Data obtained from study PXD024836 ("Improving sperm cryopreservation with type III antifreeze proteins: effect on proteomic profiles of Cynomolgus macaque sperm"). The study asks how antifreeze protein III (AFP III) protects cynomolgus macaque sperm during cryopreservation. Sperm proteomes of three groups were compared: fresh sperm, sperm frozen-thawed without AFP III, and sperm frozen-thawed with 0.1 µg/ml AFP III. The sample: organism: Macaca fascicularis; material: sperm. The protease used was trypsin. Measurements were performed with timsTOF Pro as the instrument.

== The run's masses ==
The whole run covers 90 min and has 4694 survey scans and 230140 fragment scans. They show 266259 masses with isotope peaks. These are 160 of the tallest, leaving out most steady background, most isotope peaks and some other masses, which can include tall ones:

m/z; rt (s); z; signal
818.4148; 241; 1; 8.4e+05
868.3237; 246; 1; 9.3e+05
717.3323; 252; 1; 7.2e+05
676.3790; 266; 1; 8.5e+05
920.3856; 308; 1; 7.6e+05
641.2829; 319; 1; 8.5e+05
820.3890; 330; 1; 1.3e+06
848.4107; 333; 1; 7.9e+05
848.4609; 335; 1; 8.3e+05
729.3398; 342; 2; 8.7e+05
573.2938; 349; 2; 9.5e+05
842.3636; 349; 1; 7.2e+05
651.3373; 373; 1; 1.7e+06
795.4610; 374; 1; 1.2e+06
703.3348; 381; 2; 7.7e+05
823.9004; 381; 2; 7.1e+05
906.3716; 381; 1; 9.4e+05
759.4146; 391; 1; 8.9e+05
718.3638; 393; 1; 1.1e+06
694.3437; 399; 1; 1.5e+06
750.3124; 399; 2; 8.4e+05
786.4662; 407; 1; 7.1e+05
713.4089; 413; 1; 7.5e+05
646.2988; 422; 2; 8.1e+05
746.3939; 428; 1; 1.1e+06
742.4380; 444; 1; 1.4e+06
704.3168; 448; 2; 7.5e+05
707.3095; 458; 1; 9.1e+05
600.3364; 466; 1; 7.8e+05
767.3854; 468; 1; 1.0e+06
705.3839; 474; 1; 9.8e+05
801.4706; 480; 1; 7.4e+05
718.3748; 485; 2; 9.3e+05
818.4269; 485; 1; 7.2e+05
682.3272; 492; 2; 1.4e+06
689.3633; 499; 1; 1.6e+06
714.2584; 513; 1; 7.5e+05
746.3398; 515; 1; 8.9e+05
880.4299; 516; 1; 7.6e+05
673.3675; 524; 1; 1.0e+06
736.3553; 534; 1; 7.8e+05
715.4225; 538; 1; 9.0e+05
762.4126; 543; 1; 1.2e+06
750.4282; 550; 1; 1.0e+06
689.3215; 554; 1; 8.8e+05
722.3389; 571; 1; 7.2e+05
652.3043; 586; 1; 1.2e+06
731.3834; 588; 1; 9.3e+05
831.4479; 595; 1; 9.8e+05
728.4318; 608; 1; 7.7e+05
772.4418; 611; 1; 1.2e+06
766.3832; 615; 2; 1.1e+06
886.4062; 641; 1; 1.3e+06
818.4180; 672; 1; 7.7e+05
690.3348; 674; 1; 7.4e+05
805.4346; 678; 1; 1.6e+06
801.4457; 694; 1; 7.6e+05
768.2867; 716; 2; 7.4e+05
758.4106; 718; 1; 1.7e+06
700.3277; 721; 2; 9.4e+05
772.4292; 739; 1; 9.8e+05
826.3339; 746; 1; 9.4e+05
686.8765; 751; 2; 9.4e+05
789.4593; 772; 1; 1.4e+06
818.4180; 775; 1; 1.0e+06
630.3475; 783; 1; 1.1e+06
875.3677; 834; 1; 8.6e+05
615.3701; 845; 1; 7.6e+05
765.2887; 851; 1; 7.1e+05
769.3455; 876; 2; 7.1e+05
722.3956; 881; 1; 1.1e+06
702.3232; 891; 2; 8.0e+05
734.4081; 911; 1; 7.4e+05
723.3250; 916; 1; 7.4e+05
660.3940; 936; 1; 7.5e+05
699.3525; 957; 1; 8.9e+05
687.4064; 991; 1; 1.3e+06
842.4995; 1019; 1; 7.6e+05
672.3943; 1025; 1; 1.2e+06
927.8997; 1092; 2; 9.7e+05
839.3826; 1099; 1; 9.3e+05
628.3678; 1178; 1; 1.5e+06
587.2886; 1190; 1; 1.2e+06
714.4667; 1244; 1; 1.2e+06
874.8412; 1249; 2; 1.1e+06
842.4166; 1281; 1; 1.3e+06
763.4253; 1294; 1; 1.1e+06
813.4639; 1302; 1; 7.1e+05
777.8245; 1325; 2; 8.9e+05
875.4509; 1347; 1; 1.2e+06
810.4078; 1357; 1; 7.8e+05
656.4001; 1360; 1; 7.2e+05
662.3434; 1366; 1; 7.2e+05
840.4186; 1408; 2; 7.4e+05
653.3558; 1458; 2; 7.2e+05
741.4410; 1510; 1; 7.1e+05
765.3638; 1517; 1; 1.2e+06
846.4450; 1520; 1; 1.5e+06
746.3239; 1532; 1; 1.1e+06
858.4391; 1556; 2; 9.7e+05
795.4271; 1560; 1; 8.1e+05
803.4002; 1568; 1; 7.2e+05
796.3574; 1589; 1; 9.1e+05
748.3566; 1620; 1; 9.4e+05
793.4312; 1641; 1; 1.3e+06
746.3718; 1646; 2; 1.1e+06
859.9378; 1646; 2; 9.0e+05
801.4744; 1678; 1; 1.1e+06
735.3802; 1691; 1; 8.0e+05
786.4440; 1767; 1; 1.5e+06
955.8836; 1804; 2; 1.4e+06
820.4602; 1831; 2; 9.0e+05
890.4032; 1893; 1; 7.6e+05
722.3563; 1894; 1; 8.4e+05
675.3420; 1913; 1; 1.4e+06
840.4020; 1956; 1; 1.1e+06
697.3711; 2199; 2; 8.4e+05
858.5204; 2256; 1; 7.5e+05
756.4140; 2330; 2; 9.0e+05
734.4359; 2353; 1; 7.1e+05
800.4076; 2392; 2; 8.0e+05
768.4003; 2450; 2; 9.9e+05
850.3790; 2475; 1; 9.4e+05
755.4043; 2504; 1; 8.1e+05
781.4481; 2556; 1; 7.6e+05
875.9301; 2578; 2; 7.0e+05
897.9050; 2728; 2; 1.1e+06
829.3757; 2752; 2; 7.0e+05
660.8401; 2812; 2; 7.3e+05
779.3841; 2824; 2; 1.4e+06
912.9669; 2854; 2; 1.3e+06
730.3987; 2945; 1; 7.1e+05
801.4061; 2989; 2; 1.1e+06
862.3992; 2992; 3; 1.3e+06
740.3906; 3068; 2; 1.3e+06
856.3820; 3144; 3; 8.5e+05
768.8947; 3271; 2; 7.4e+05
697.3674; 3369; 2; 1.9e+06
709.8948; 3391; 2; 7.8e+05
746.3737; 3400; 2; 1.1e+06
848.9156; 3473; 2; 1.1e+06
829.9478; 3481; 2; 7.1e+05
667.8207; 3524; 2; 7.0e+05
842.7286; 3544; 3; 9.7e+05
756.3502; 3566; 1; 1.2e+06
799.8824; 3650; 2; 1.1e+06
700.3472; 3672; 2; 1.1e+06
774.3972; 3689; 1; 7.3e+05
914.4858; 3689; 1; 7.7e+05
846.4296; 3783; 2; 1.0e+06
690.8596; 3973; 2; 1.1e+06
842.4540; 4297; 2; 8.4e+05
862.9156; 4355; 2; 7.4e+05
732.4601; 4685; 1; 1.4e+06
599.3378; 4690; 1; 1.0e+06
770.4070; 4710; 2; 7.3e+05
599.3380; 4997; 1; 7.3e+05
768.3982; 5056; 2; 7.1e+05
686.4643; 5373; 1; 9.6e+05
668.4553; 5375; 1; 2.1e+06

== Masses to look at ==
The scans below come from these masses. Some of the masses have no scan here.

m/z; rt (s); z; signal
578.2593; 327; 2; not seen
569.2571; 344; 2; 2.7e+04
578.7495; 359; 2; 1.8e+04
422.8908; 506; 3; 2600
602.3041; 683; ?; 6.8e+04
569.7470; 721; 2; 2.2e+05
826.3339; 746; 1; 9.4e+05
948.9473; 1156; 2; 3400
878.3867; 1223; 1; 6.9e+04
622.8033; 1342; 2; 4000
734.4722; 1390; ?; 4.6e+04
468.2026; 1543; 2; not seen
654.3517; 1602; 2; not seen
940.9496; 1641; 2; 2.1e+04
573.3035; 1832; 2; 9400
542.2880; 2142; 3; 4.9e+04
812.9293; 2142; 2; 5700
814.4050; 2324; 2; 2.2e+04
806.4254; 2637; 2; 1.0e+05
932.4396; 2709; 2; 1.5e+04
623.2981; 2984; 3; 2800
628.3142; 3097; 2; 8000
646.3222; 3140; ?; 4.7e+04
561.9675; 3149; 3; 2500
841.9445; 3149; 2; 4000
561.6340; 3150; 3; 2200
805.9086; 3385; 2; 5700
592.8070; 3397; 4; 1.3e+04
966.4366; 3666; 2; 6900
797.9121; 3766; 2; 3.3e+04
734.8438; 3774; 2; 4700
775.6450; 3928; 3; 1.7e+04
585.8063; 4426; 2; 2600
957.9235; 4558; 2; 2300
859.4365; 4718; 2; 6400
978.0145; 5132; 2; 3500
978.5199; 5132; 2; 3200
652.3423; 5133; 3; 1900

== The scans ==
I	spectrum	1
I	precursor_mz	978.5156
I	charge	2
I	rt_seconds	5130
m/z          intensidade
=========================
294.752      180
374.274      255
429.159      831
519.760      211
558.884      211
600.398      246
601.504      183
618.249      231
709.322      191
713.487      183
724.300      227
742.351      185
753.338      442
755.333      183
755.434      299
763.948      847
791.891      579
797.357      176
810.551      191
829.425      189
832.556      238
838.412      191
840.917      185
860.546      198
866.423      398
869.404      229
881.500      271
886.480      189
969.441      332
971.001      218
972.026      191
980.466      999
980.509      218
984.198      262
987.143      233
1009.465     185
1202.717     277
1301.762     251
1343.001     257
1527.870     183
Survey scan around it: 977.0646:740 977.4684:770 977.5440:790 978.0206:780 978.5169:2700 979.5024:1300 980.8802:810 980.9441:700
Assignment: SPEDPQVLDNFLQVLIK picked at isotope +1
Conf.: more likely than not
Fragment matches:
b4+: 429.159
y5+: 600.398
y6+: 713.487
b7+: 753.338
y13-NH3++: 755.434
y13++: 763.948
y7+: 860.546
b8+: 866.423
y10+: 1202.717
y11+: 1301.762

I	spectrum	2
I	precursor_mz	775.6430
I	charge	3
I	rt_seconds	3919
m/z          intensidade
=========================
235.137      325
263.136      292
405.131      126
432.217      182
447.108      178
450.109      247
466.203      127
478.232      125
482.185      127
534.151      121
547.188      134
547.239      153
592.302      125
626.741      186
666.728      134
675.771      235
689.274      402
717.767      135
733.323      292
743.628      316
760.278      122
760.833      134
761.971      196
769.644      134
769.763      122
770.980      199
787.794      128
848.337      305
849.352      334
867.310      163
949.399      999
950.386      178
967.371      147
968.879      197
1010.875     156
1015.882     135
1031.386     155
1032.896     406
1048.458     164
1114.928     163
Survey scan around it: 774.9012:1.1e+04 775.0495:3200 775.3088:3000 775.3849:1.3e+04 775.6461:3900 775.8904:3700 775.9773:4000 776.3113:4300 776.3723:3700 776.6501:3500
Assignment: unknown

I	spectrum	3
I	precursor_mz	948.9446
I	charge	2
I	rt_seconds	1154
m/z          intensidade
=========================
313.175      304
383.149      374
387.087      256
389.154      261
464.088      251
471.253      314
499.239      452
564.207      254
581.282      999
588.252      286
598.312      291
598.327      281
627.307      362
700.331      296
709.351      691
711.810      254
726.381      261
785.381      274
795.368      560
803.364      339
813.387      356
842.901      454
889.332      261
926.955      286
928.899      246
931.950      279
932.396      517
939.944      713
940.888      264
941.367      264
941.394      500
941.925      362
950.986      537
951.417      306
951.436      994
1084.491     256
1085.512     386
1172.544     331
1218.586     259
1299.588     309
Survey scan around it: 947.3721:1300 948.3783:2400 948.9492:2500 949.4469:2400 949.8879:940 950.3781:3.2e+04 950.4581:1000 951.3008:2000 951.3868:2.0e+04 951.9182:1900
Assignment: VNGEVVQSSNTNQM[+15.9949]VFK
Conf.: highly likely
Fragment matches:
b4-NH3+: 383.149
y8++: 499.239
b6-NH3+: 581.282
b6+: 598.327
b7-NH3+: 709.351
b7+: 726.381
prec-H2O++: 939.944
y9+: 1084.491
y11+: 1299.588

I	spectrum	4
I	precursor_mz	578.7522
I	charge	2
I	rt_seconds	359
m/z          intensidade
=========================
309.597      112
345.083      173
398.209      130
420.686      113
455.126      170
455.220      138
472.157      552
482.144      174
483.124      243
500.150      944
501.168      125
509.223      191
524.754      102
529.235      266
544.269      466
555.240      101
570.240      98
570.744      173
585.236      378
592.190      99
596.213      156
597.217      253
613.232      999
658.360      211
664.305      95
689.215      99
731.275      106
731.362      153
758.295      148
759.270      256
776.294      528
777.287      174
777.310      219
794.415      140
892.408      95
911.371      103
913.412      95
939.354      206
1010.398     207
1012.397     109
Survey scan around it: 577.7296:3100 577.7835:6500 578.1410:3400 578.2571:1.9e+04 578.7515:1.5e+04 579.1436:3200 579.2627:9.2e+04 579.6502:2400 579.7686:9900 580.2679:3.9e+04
Assignment: C[+57.0215]SN[+0.9840]HIYYAK
Conf.: almost certain
Fragment matches:
b3-H2O+: 345.083
y7++: 455.220
a4+: 472.157
b4-H2O+: 482.144
b4-NH3+: 483.124
b4+: 500.150
int N[+0.9840]HIY: 529.235
y4+: 544.269
prec-NH3++: 570.240
a5+: 585.236
b5-NH3+: 596.213
b5+: 613.232
b6-NH3+: 759.270
b6+: 776.294
y6+: 794.415
y7-NH3+: 892.408
b7+: 939.354
b8+: 1010.398

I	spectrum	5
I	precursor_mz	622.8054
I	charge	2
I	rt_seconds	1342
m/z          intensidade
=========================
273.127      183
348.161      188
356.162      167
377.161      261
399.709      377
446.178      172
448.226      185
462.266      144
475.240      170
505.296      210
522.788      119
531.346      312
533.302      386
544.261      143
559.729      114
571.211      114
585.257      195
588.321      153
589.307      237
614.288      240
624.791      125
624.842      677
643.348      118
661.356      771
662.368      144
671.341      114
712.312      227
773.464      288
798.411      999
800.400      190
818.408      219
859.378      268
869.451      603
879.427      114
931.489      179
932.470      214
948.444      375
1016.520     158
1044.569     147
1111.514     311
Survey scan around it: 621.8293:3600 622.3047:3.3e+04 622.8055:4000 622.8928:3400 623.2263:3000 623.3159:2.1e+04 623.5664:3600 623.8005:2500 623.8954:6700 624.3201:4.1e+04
Assignment: GGNFAHQASVTR
Conf.: almost certain
Fragment matches:
y7++: 399.709
y4+: 462.266
y5+: 533.302
prec-NH3++: 614.288
y6-H2O+: 643.348
y6+: 661.356
b7+: 712.312
y7+: 798.411
y8+: 869.451
y9+: 1016.520

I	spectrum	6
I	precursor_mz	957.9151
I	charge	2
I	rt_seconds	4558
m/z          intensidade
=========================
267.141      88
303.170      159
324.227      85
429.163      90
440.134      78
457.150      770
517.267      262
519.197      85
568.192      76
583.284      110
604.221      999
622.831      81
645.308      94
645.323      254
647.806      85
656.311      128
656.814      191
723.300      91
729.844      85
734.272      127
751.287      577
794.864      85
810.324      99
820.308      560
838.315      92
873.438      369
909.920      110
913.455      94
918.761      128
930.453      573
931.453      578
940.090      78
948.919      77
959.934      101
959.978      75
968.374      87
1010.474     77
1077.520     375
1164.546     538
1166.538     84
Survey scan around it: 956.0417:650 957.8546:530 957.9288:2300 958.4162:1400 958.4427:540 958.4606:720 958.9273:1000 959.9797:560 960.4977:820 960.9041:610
Assignment: [-17.0265]-QSEEFFSFGDLQDVQR
Conf.: almost certain
Fragment matches:
y2+: 303.170
b4+: 457.150
y4+: 517.267
b5+: 604.221
y5+: 645.323
y11-NH3++: 647.806
y11++: 656.311
y11++ 13C: 656.814
y12++: 729.844
b6+: 751.287
a7+: 810.324
b7-H2O+: 820.308
b7+: 838.315
y7+: 873.438
y8+: 930.453
y8+ 13C: 931.453
prec-H2O++: 948.919
y9+: 1077.520
y10+: 1164.546

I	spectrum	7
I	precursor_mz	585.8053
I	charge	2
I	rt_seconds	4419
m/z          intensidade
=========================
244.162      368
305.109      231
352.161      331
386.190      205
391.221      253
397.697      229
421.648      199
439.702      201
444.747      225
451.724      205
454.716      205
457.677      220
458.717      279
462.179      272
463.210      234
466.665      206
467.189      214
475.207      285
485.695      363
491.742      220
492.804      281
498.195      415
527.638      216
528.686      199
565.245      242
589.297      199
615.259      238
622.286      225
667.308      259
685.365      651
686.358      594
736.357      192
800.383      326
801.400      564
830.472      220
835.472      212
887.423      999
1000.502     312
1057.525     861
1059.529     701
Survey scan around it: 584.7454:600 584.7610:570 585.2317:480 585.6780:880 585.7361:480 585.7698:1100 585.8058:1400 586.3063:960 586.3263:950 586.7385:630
Assignment: IGLSDFFFPK
Conf.: almost certain
Fragment matches:
y2+: 244.162
y8-H2O++: 491.742
y5+: 685.365
y6+: 800.383
y7+: 887.423
y8+: 1000.502
y9+: 1057.525

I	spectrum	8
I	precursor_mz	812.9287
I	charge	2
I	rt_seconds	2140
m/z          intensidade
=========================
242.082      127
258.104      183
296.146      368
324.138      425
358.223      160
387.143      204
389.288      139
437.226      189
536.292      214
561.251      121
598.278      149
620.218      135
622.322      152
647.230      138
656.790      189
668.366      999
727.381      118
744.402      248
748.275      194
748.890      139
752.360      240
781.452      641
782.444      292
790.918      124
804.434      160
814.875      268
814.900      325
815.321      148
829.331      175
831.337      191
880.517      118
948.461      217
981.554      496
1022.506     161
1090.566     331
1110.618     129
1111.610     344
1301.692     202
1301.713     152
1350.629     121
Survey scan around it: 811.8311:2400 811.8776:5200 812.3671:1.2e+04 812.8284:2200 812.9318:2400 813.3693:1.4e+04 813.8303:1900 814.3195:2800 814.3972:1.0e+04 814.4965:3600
Assignment: HWLVTDIEGADLKK
Conf.: highly likely
Fragment matches:
a2+: 296.146
b2+: 324.138
b3+: 437.226
b4+: 536.292
y13++: 744.402
b6+: 752.360
y12+: 1301.713

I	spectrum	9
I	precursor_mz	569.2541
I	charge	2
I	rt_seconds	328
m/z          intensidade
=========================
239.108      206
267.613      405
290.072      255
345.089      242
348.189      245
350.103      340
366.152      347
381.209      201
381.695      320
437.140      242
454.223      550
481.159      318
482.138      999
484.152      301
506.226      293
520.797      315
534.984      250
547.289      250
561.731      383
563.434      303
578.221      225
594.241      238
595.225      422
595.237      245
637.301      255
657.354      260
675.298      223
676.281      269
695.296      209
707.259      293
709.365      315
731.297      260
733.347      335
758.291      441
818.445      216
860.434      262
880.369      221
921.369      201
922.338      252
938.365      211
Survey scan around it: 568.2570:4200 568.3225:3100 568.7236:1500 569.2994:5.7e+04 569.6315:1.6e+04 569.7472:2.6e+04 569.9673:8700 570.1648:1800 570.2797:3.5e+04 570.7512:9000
Assignment: unknown

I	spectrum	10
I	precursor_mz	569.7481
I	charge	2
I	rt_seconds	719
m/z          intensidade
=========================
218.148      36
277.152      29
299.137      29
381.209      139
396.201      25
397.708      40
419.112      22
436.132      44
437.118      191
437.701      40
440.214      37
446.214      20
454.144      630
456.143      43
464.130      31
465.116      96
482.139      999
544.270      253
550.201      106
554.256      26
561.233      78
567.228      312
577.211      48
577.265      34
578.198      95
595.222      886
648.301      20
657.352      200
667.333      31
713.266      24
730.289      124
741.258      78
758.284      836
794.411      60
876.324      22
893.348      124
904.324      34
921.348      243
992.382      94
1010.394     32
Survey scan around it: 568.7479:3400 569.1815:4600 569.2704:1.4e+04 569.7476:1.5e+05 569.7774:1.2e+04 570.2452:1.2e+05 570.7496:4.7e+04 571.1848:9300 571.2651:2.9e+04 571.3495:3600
Relative to scan 4, the neutral mass is about 18.01 Da lighter. The peaks in common include that scan's y4+ and y6+. Moved by the same mass: that scan's b4+ to 482.139, b5+ to 595.222, b6+ to 758.284, b7+ to 921.348, b8+ to 992.382.
Assignment: C[+39.9949]SNHIYYAK
Conf.: more likely than not
Fragment matches:
y2+: 218.148
int IY: 277.152
y3+: 381.209
y6++: 397.708
int IYY: 440.214
y7-NH3++: 446.214
a4+: 454.144
b4-H2O+: 464.130
b4-NH3+: 465.116
b4+: 482.139
y4+: 544.270
prec-NH3++: 561.233
a5+: 567.228
b5-H2O+: 577.211
b5-NH3+: 578.198
b5+: 595.222
y5+: 657.352
a6+: 730.289
b6-NH3+: 741.258
b6+: 758.284
y6+: 794.411
a7+: 893.348
b7-NH3+: 904.324
b7+: 921.348
b8+: 992.382

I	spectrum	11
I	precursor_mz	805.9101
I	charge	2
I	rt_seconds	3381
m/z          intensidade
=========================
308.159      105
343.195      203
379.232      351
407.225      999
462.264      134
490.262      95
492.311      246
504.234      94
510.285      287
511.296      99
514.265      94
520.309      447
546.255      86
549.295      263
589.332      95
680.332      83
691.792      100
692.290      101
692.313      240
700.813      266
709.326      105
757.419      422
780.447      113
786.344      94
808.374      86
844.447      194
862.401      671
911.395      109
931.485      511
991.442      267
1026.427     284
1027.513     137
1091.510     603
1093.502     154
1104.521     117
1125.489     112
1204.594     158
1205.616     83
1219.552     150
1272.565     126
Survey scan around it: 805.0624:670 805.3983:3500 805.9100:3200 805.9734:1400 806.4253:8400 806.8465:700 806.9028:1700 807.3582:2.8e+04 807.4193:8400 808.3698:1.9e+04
Assignment: [-17.0265]-QPVVIC[+57.0215]SSPGVM[+15.9949]LPK
Conf.: highly likely
Fragment matches:
b3+: 308.159
a4+: 379.232
b4+: 407.225
a5+: 492.311
int PGVM[+15.9949]L: 514.265
b5+: 520.309
y10++: 546.255
b6+: 680.332
y7+: 757.419
y8+: 844.447
y9+: 931.485
b10-NH3+: 991.442
y10-CH4SO+: 1027.513
y10+: 1091.510
y11+: 1204.594

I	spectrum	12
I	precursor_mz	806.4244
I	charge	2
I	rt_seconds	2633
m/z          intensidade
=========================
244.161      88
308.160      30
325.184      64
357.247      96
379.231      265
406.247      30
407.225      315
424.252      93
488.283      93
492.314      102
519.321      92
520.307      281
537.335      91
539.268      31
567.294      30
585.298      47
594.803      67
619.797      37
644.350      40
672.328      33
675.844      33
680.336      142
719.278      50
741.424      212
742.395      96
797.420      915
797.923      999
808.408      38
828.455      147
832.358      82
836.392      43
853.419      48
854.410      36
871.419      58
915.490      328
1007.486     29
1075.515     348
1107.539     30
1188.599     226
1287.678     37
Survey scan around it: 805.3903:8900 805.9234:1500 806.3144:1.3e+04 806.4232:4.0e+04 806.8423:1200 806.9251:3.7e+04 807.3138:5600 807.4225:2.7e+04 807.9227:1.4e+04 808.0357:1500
Assignment: QPVVIC[+57.0215]SSPGVMLPK
Conf.: almost certain
Fragment matches:
y2+: 244.161
b3-NH3+: 308.160
b3+: 325.184
y3+: 357.247
b4-H2O+: 406.247
b4-NH3+: 407.225
b4+: 424.252
y4+: 488.283
b5-H2O+: 519.321
b5-NH3+: 520.307
b5+: 537.335
y11++: 594.803
b6-NH3+: 680.336
y7+: 741.424
y14++: 742.395
prec-H2O++: 797.420
prec-NH3++: 797.923
y8+: 828.455
b8-H2O+: 853.419
b8-NH3+: 854.410
b8+: 871.419
y9+: 915.490
b10-H2O+: 1007.486
y10+: 1075.515
b11-NH3+: 1107.539
y11+: 1188.599
y12+: 1287.678

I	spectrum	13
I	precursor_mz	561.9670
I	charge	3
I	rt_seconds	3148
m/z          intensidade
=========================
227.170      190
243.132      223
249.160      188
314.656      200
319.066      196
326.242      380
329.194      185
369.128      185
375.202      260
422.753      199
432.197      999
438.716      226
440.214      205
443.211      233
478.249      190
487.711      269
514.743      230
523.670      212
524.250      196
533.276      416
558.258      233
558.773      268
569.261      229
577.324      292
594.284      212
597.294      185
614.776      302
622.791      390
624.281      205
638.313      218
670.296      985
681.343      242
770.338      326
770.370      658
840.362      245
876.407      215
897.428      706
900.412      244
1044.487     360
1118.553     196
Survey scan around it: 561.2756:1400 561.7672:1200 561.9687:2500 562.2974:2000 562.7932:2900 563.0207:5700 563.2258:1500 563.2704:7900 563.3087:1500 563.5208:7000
Assignment: LLVLEAFQVTHPC[+57.0215]R picked at isotope +1
Conf.: highly likely
Fragment matches:
b2+: 227.170
b3+: 326.242
int FQV: 375.202
y3+: 432.197
y7-H2O++: 440.214
y4+: 569.261
y10++: 622.791
y5+: 670.296
y7+: 897.428
y8+: 1044.487

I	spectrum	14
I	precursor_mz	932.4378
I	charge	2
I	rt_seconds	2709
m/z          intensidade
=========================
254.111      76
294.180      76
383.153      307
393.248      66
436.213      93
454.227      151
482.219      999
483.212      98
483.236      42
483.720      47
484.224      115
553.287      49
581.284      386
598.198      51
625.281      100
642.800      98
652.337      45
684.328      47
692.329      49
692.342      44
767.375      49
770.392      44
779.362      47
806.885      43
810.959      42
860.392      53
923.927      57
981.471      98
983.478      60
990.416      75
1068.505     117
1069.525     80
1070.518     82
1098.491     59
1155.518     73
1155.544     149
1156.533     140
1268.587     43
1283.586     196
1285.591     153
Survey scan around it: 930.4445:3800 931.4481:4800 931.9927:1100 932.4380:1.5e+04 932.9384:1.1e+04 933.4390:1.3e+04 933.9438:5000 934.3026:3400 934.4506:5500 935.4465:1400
Assignment: VN[-17.0265]GEVVQSSNTNQMVFK
Conf.: more likely than not
Fragment matches:
b3+: 254.111
y2+: 294.180
b4+: 383.153
y3+: 393.248
a5+: 454.227
b5+: 482.219
b6+: 581.284
y5+: 652.337
b7-NH3+: 692.329
b8-NH3+: 779.362
prec-NH3++: 923.927
y8+: 981.471
y9+: 1068.505
b11+: 1098.491
y10+: 1155.544
y11+: 1283.586

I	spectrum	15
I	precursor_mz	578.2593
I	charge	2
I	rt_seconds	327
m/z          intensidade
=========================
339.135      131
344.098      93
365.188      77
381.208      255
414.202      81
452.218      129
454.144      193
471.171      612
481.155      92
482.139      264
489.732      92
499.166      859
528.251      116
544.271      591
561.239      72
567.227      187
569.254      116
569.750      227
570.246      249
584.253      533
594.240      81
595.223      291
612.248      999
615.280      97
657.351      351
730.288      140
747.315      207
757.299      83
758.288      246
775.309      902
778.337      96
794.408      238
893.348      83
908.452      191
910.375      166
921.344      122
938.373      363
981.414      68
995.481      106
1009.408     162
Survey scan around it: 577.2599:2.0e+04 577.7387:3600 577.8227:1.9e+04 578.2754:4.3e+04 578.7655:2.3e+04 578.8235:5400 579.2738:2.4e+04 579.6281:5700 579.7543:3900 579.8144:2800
Compared with scan 4, this peptide measures about 0.99 Da lighter. Shared peaks include scan 4's y4+ and y6+. Shifted by that mass: scan 4's b4+ to 499.166, b5+ to 612.248, b6+ to 775.309, b7+ to 938.373, b8+ to 1009.408.
Assignment: C[+57.0215]SNHIYYAK
Conf.: almost certain
Fragment matches:
int SNH: 339.135
b3-H2O+: 344.098
int NHI: 365.188
y3+: 381.208
int SNHI: 452.218
a4+: 471.171
b4-H2O+: 481.155
b4-NH3+: 482.139
y8-NH3++: 489.732
b4+: 499.166
int NHIY: 528.251
y4+: 544.271
prec-H2O++: 569.254
prec-NH3++: 569.750
prec-NH3++ 13C: 570.246
a5+: 584.253
b5-H2O+: 594.240
b5-NH3+: 595.223
b5+: 612.248
y5+: 657.351
a6+: 747.315
b6-H2O+: 757.299
b6-NH3+: 758.288
b6+: 775.309
y6+: 794.408
y7+: 908.452
a7+: 910.375
b7-NH3+: 921.344
b7+: 938.373
a8+: 981.414
y8+: 995.481
b8+: 1009.408

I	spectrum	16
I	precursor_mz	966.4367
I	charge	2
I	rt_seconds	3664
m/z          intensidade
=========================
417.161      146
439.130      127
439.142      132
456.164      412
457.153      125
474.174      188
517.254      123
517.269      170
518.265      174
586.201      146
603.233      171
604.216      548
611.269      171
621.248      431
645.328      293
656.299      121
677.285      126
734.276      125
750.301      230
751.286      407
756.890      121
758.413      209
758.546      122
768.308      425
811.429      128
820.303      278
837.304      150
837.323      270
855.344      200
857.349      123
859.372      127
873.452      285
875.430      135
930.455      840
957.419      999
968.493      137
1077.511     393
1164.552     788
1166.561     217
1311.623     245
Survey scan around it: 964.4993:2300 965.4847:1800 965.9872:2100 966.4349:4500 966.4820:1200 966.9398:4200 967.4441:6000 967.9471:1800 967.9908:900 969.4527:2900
Compared with scan 6, this peptide measures about 17.04 Da heavier. Shared peaks include scan 6's y4+, y5+, y7+, y8+, y9+ and y10+. Shifted by that mass: that scan's b7+ to 855.344.
Assignment: QSEEFFSFGDLQDVQR
Conf.: almost certain
Fragment matches:
b4-H2O+: 456.164
b4-NH3+: 457.153
b4+: 474.174
y4+: 517.269
b5-H2O+: 603.233
b5-NH3+: 604.216
b5+: 621.248
y5+: 645.328
b6-H2O+: 750.301
b6-NH3+: 751.286
y6+: 758.413
b6+: 768.308
b7-H2O+: 837.323
b7+: 855.344
y7+: 873.452
y8+: 930.455
prec-H2O++: 957.419
y9+: 1077.511
y10+: 1164.552
y11+: 1311.623

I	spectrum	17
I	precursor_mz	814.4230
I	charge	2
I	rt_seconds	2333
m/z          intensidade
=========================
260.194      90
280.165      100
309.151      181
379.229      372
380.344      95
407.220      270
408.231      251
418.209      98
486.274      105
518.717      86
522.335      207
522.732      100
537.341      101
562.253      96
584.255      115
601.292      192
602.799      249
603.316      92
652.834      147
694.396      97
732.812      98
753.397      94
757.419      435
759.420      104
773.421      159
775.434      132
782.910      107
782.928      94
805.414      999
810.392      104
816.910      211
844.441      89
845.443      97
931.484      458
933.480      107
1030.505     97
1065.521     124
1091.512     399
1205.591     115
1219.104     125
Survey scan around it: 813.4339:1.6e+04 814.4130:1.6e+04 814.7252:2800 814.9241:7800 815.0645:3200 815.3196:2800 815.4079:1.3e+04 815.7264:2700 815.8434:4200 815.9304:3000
Against scan 12, the neutral mass is about 16.00 Da heavier. Shared peaks include that scan's b5+. Moved by the same mass, divided by the ion's charge: that scan's y7+ to 757.419, y9+ to 931.484, y10+ to 1091.512, y11++ to 602.799.
Assignment: QPVVIC[+57.0215]SSPGVM[+15.9949]LPK
Conf.: highly likely
Fragment matches:
b4-NH3+: 407.220
b5+: 537.341
y11++: 602.799
y7+: 757.419
prec-H2O++: 805.414
y9+: 931.484
y10+: 1091.512

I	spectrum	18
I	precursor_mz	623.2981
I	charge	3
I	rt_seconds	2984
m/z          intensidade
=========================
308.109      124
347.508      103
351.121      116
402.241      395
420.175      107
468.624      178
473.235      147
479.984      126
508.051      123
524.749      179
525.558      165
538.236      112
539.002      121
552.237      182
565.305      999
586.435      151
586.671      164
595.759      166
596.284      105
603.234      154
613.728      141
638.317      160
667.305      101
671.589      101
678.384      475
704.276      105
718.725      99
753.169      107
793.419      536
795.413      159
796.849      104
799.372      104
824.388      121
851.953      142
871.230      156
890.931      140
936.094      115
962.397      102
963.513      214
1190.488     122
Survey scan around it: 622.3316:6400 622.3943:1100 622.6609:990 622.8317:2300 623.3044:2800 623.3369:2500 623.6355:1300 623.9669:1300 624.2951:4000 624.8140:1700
Assignment: SPESGHFYGLDLYGGLR
Conf.: highly likely
Fragment matches:
y4+: 402.241
b10++: 538.236
y5+: 565.305
b11++: 595.759
y6+: 678.384
y7+: 793.419
y16++: 890.931
b9+: 962.397
y9+: 963.513
b11+: 1190.488

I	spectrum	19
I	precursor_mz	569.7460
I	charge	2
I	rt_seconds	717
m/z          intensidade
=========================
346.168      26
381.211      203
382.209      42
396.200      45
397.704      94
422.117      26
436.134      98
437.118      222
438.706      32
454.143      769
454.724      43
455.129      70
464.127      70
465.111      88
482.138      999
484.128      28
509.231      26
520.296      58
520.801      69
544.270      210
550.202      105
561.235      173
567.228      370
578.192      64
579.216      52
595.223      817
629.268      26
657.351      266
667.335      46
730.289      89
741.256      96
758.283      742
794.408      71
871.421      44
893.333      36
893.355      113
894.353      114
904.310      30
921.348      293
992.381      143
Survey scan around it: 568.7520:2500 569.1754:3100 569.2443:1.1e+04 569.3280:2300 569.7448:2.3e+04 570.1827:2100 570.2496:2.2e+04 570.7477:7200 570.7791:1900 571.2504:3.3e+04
Against scan 15, this peptide measures about 17.03 Da lighter. The peaks in common include scan 15's y3+, y4+, y5+ and y6+. Moved by the same mass: that scan's b4+ to 482.138, b5+ to 595.223, b6+ to 758.283, b7+ to 921.348, b8+ to 992.381.
Assignment: C[+57.0215]SN[-17.0265]HIYYAK
Conf.: more likely than not
Fragment matches:
y3+: 381.211
y6++: 397.704
a4+: 454.143
b4-H2O+: 464.127
b4-NH3+: 465.111
b4+: 482.138
y4+: 544.270
prec-NH3++: 561.235
a5+: 567.228
b5-NH3+: 578.192
b5+: 595.223
y5+: 657.351
a6+: 730.289
b6-NH3+: 741.256
b6+: 758.283
y6+: 794.408
a7+: 893.355
a7+ 13C: 894.353
b7-NH3+: 904.310
b7+: 921.348
b8+: 992.381

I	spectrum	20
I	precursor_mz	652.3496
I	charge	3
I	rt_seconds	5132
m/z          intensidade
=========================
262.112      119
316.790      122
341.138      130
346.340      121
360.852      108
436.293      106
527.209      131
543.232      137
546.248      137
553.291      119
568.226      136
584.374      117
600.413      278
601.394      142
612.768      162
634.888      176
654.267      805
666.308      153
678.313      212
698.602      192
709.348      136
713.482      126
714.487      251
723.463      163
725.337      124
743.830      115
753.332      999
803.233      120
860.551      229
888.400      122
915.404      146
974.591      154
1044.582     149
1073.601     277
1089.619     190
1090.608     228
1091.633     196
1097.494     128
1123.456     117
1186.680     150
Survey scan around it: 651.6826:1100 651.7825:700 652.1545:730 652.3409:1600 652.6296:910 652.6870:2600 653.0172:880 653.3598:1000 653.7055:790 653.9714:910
Assignment: SPEDPQVLDNFLQVLIK
Conf.: highly likely
Fragment matches:
int PQVLD: 553.291
b6+: 654.267
y6+: 713.482
a7+: 725.337
b7+: 753.332
y7+: 860.551
y8+: 974.591
y9+: 1089.619

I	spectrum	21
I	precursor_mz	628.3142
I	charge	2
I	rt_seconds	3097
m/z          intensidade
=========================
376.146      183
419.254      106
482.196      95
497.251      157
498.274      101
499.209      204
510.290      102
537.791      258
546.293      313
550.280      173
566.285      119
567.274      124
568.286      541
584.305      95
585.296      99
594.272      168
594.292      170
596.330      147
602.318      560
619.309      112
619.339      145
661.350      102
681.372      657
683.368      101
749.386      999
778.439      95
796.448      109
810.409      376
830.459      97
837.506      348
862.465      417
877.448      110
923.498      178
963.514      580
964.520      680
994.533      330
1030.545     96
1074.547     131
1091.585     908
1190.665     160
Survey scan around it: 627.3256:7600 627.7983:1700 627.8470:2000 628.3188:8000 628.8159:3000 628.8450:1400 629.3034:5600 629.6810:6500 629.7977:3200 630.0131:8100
Assignment: YETLFQALDR
Conf.: highly likely
Fragment matches:
b3-H2O+: 376.146
y9-H2O++: 537.791
y5-H2O+: 584.305
y5-NH3+: 585.296
y5+: 602.318
prec-H2O++: 619.309
y6+: 749.386
y7+: 862.465
y8+: 963.514
y8+ 13C: 964.520
y9-H2O+: 1074.547

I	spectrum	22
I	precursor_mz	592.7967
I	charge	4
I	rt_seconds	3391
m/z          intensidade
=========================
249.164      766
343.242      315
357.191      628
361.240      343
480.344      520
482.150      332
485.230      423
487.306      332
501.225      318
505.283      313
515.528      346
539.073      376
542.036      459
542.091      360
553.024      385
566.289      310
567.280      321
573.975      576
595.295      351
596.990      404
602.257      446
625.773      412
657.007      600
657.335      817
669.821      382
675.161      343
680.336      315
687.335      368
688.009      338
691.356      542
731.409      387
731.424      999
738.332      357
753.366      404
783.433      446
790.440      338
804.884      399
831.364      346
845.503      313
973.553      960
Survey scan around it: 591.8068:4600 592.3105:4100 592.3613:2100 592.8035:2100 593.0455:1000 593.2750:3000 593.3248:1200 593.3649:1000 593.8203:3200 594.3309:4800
Assignment: NWVYSHDGVSLHELLGAELTK
Conf.: about even
Fragment matches:
y3+: 361.240
y18+++: 657.007
y18+++ 13C: 657.335
y7+: 731.424
y9+: 973.553

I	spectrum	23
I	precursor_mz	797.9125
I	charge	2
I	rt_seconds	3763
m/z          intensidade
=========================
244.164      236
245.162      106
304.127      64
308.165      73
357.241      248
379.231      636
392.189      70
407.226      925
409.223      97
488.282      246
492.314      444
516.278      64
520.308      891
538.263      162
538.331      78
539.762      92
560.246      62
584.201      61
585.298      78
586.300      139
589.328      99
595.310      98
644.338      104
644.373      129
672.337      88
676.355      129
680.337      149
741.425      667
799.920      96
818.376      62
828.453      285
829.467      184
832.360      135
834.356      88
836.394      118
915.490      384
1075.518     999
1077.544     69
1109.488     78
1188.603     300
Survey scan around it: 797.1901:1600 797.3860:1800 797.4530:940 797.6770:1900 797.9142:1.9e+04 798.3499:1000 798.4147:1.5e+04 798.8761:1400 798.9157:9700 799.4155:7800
Relative to scan 11, the neutral mass is about 16.00 Da lighter. The peaks in common include scan 11's b4+, b5+ and b6+. Moved by the same mass, divided by the ion's charge: scan 11's y7+ to 741.425, y8+ to 828.453, y9+ to 915.490, y10+ to 1075.518, y10++ to 538.263.
Assignment: [-17.0265]-QPVVIC[+57.0215]SSPGVMLPK
Conf.: almost certain
Fragment matches:
y2+: 244.164
a4+: 379.231
b4+: 407.226
y4+: 488.282
a5+: 492.314
b5+: 520.308
y10++: 538.263
y12++: 644.338
y6+: 644.373
b6+: 680.337
y7+: 741.425
y8+: 828.453
b8-H2O+: 836.394
y9+: 915.490
y10+: 1075.518
y11+: 1188.603

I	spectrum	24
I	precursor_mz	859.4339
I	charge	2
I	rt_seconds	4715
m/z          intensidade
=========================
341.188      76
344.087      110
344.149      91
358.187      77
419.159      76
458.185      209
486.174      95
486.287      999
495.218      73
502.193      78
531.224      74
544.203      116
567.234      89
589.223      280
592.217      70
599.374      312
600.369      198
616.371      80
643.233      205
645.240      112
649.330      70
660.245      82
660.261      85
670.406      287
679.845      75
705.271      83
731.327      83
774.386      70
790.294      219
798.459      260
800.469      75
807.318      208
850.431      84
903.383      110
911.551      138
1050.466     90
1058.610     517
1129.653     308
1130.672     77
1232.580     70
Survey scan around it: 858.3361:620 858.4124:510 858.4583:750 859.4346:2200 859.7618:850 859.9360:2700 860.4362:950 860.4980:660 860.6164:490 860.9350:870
Assignment: DLDNMAFLQALPLEK
Conf.: almost certain
Fragment matches:
b3+: 344.149
b4+: 458.185
y4+: 486.287
b5+: 589.223
y5+: 599.374
b6-NH3+: 643.233
b6+: 660.261
y6+: 670.406
b7-NH3+: 790.294
y7+: 798.459
b7+: 807.318
prec-H2O++: 850.431
b8-NH3+: 903.383
y8+: 911.551
y9+: 1058.610
y10+: 1129.653
b11+: 1232.580

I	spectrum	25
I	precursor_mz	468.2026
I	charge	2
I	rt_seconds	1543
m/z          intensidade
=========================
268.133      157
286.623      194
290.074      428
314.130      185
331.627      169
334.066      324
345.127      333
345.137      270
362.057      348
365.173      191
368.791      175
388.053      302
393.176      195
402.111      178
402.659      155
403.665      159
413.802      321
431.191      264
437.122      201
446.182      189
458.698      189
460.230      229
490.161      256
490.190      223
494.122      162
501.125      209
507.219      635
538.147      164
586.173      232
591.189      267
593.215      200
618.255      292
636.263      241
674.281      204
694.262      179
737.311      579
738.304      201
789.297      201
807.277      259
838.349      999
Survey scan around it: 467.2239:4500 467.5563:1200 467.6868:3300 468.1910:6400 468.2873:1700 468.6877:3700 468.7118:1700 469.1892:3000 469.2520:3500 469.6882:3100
Assignment: PTTENMDK
Conf.: almost certain
Fragment matches:
int TEN: 345.137
y3+: 393.176
int TTEN: 446.182
y4-NH3+: 490.190
y4+: 507.219
y5-H2O+: 618.255
y5+: 636.263
b6+: 674.281
y6+: 737.311
b7+: 789.297
y7+: 838.349

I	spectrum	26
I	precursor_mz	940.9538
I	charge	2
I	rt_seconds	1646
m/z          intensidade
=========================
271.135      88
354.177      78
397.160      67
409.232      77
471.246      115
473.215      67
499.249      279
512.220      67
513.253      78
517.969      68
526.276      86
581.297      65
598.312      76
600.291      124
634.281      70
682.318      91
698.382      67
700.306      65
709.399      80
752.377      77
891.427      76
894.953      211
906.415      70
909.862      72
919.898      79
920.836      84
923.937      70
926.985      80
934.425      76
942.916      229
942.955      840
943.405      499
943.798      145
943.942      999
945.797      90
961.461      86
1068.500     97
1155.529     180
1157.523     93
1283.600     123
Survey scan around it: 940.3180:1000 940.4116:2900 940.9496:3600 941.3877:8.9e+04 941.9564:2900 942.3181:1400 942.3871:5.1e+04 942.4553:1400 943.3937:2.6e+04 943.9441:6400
Assignment: VNGEVVQSSNTNQMVFK
Conf.: highly likely
Fragment matches:
b3+: 271.135
b5+: 499.249
b6-NH3+: 581.297
b6+: 598.312
y16++: 891.427
y9+: 1068.500
y10+: 1155.529
y11+: 1283.600

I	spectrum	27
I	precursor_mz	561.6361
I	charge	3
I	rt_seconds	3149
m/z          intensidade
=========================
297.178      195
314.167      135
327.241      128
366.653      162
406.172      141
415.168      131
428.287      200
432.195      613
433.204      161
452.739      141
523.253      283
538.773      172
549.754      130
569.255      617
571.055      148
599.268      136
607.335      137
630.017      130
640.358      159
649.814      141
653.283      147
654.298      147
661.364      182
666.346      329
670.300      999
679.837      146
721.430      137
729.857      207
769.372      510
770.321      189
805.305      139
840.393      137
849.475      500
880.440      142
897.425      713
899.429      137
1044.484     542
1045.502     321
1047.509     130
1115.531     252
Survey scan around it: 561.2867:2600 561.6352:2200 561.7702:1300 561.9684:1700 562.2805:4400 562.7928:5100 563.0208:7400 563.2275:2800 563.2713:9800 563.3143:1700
Assignment: LLVLEAFQVTHPC[+57.0215]R
Conf.: almost certain
Fragment matches:
int LEA: 314.167
y3-NH3+: 415.168
y3+: 432.195
y9-NH3++: 549.754
y4+: 569.255
y5-NH3+: 653.283
y5+: 670.300
y6+: 769.372
y7+: 897.425
y8+: 1044.484
y9+: 1115.531

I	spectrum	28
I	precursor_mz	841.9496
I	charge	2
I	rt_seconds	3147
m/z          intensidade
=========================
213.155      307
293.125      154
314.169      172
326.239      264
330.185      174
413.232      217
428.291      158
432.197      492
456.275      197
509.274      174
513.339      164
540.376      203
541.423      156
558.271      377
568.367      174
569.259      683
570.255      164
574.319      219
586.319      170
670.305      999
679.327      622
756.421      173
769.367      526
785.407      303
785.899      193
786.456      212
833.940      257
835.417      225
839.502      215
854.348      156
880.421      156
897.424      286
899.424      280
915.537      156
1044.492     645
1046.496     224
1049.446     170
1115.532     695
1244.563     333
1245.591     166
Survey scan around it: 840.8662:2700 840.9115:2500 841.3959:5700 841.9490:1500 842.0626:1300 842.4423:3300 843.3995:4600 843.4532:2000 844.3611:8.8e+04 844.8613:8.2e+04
The same neutral mass as scan 27, at another charge and at about the same time. Shared peaks include that scan's y3+, y4+, y5+, y6+, y7+, y8+ and y9+.
Assignment: LLVLEAFQVTHPC[+57.0215]R
Conf.: almost certain
Fragment matches:
int LEA: 314.169
b3+: 326.239
int VLEA: 413.232
y3+: 432.197
y9++: 558.271
b5+: 568.367
y4+: 569.259
y5+: 670.305
y11++: 679.327
y6+: 769.367
y13++: 785.407
b7+: 786.456
y7+: 897.424
y8+: 1044.492
y9+: 1115.532
y10+: 1244.563

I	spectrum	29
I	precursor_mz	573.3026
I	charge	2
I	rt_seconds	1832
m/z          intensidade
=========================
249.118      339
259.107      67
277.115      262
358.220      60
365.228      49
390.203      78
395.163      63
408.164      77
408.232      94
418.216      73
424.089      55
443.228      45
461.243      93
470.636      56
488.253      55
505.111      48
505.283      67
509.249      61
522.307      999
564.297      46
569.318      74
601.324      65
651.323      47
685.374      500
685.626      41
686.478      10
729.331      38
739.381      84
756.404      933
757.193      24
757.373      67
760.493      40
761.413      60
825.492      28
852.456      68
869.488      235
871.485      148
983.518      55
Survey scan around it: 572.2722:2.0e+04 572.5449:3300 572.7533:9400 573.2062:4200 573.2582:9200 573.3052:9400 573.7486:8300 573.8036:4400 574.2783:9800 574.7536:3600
Assignment: EFIAYPHLR
Conf.: almost certain
Fragment matches:
a2+: 249.118
b2-H2O+: 259.107
b2+: 277.115
b3+: 390.203
y3-NH3+: 408.232
b4-H2O+: 443.228
y4-NH3+: 505.283
y4+: 522.307
prec-H2O++: 564.297
y5+: 685.374
y6-NH3+: 739.381
y6+: 756.404
y7-NH3+: 852.456
y7+: 869.488

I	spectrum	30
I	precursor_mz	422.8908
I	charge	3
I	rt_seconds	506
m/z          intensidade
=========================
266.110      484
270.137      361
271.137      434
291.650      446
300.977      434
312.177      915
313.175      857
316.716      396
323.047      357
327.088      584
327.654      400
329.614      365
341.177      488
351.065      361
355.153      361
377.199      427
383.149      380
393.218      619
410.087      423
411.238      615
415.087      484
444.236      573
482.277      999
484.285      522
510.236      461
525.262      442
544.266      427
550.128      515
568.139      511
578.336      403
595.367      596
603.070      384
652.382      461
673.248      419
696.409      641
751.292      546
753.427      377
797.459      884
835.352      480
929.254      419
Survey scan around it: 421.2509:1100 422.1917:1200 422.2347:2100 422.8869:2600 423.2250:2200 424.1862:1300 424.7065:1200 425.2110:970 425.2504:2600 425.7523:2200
Assignment: PTAAETTLAVHR
Conf.: almost certain
Fragment matches:
y2+: 312.177
b4+: 341.177
y3+: 411.238
y4+: 482.277
y5-NH3+: 578.336
y5+: 595.367
y6+: 696.409
y7+: 797.459

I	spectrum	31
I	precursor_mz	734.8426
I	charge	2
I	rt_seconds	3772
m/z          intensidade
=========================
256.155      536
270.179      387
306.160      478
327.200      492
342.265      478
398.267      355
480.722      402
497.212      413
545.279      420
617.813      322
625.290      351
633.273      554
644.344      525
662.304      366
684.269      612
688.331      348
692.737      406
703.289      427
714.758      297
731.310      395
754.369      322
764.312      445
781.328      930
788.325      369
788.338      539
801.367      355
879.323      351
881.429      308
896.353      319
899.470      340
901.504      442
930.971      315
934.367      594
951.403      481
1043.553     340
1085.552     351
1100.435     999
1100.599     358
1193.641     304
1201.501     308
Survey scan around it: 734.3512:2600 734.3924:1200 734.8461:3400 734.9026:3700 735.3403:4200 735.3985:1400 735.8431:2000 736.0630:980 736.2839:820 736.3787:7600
Assignment: AVVVGFDPHFSYM
Conf.: highly likely
Fragment matches:
b3+: 270.179
y5+: 684.269
y6+: 781.328
y7+: 896.353
y9+: 1100.435

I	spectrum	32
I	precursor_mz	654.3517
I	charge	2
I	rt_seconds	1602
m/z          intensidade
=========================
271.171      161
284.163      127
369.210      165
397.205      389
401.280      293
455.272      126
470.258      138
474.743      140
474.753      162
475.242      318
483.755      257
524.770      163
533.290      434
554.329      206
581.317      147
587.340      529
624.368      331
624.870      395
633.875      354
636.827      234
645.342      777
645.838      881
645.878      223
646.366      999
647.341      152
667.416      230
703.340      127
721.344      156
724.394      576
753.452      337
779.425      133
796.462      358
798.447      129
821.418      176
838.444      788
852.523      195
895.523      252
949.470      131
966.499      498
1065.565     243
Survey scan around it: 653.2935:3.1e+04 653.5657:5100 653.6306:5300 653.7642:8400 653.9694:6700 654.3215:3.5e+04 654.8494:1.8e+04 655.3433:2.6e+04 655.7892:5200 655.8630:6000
Assignment: ELVQNHADLLR
Conf.: almost certain
Fragment matches:
y2-NH3+: 271.171
y3+: 401.280
b4+: 470.258
y8-H2O++: 474.753
y8-NH3++: 475.242
y8++: 483.755
y9-NH3++: 524.770
y9++: 533.290
y10-NH3++: 581.317
y5+: 587.340
prec-H2O++: 645.342
prec-NH3++: 645.838
b6-H2O+: 703.340
b6+: 721.344
y6+: 724.394
y7-NH3+: 821.418
y7+: 838.444
y8-NH3+: 949.470
y8+: 966.499
y9+: 1065.565

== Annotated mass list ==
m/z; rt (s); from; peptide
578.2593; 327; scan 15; C[+57.0215]SNHIYYAK
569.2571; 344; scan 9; unknown
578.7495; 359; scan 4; C[+57.0215]SN[+0.9840]HIYYAK
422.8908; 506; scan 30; PTAAETTLAVHR
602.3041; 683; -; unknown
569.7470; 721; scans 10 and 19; C[+39.9949]SNHIYYAK (uncertain)
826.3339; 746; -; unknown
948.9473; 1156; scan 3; VNGEVVQSSNTNQM[+15.9949]VFK
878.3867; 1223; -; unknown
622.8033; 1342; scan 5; GGNFAHQASVTR
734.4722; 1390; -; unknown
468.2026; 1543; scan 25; PTTENMDK
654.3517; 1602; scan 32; ELVQNHADLLR
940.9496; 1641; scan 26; VNGEVVQSSNTNQMVFK
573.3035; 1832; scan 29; EFIAYPHLR
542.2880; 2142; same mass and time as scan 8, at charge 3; HWLVTDIEGADLKK
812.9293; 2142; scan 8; HWLVTDIEGADLKK
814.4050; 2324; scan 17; QPVVIC[+57.0215]SSPGVM[+15.9949]LPK
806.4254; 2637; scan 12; QPVVIC[+57.0215]SSPGVMLPK
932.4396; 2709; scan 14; VN[-17.0265]GEVVQSSNTNQMVFK (uncertain)
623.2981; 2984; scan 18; SPESGHFYGLDLYGGLR
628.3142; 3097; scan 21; YETLFQALDR
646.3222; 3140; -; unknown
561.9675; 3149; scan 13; LLVLEAFQVTHPC[+57.0215]R picked at isotope +1
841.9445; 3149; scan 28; LLVLEAFQVTHPC[+57.0215]R
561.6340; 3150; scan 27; LLVLEAFQVTHPC[+57.0215]R
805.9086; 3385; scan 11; [-17.0265]-QPVVIC[+57.0215]SSPGVM[+15.9949]LPK
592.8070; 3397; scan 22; NWVYSHDGVSLHELLGAELTK (uncertain)
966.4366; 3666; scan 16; QSEEFFSFGDLQDVQR
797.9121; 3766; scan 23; [-17.0265]-QPVVIC[+57.0215]SSPGVMLPK
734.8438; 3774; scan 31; AVVVGFDPHFSYM
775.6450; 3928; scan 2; unknown
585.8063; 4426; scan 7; IGLSDFFFPK
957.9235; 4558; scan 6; [-17.0265]-QSEEFFSFGDLQDVQR
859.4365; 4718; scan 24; DLDNMAFLQALPLEK
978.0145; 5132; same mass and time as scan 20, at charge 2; SPEDPQVLDNFLQVLIK
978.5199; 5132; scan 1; SPEDPQVLDNFLQVLIK picked at isotope +1 (uncertain)
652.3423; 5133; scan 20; SPEDPQVLDNFLQVLIK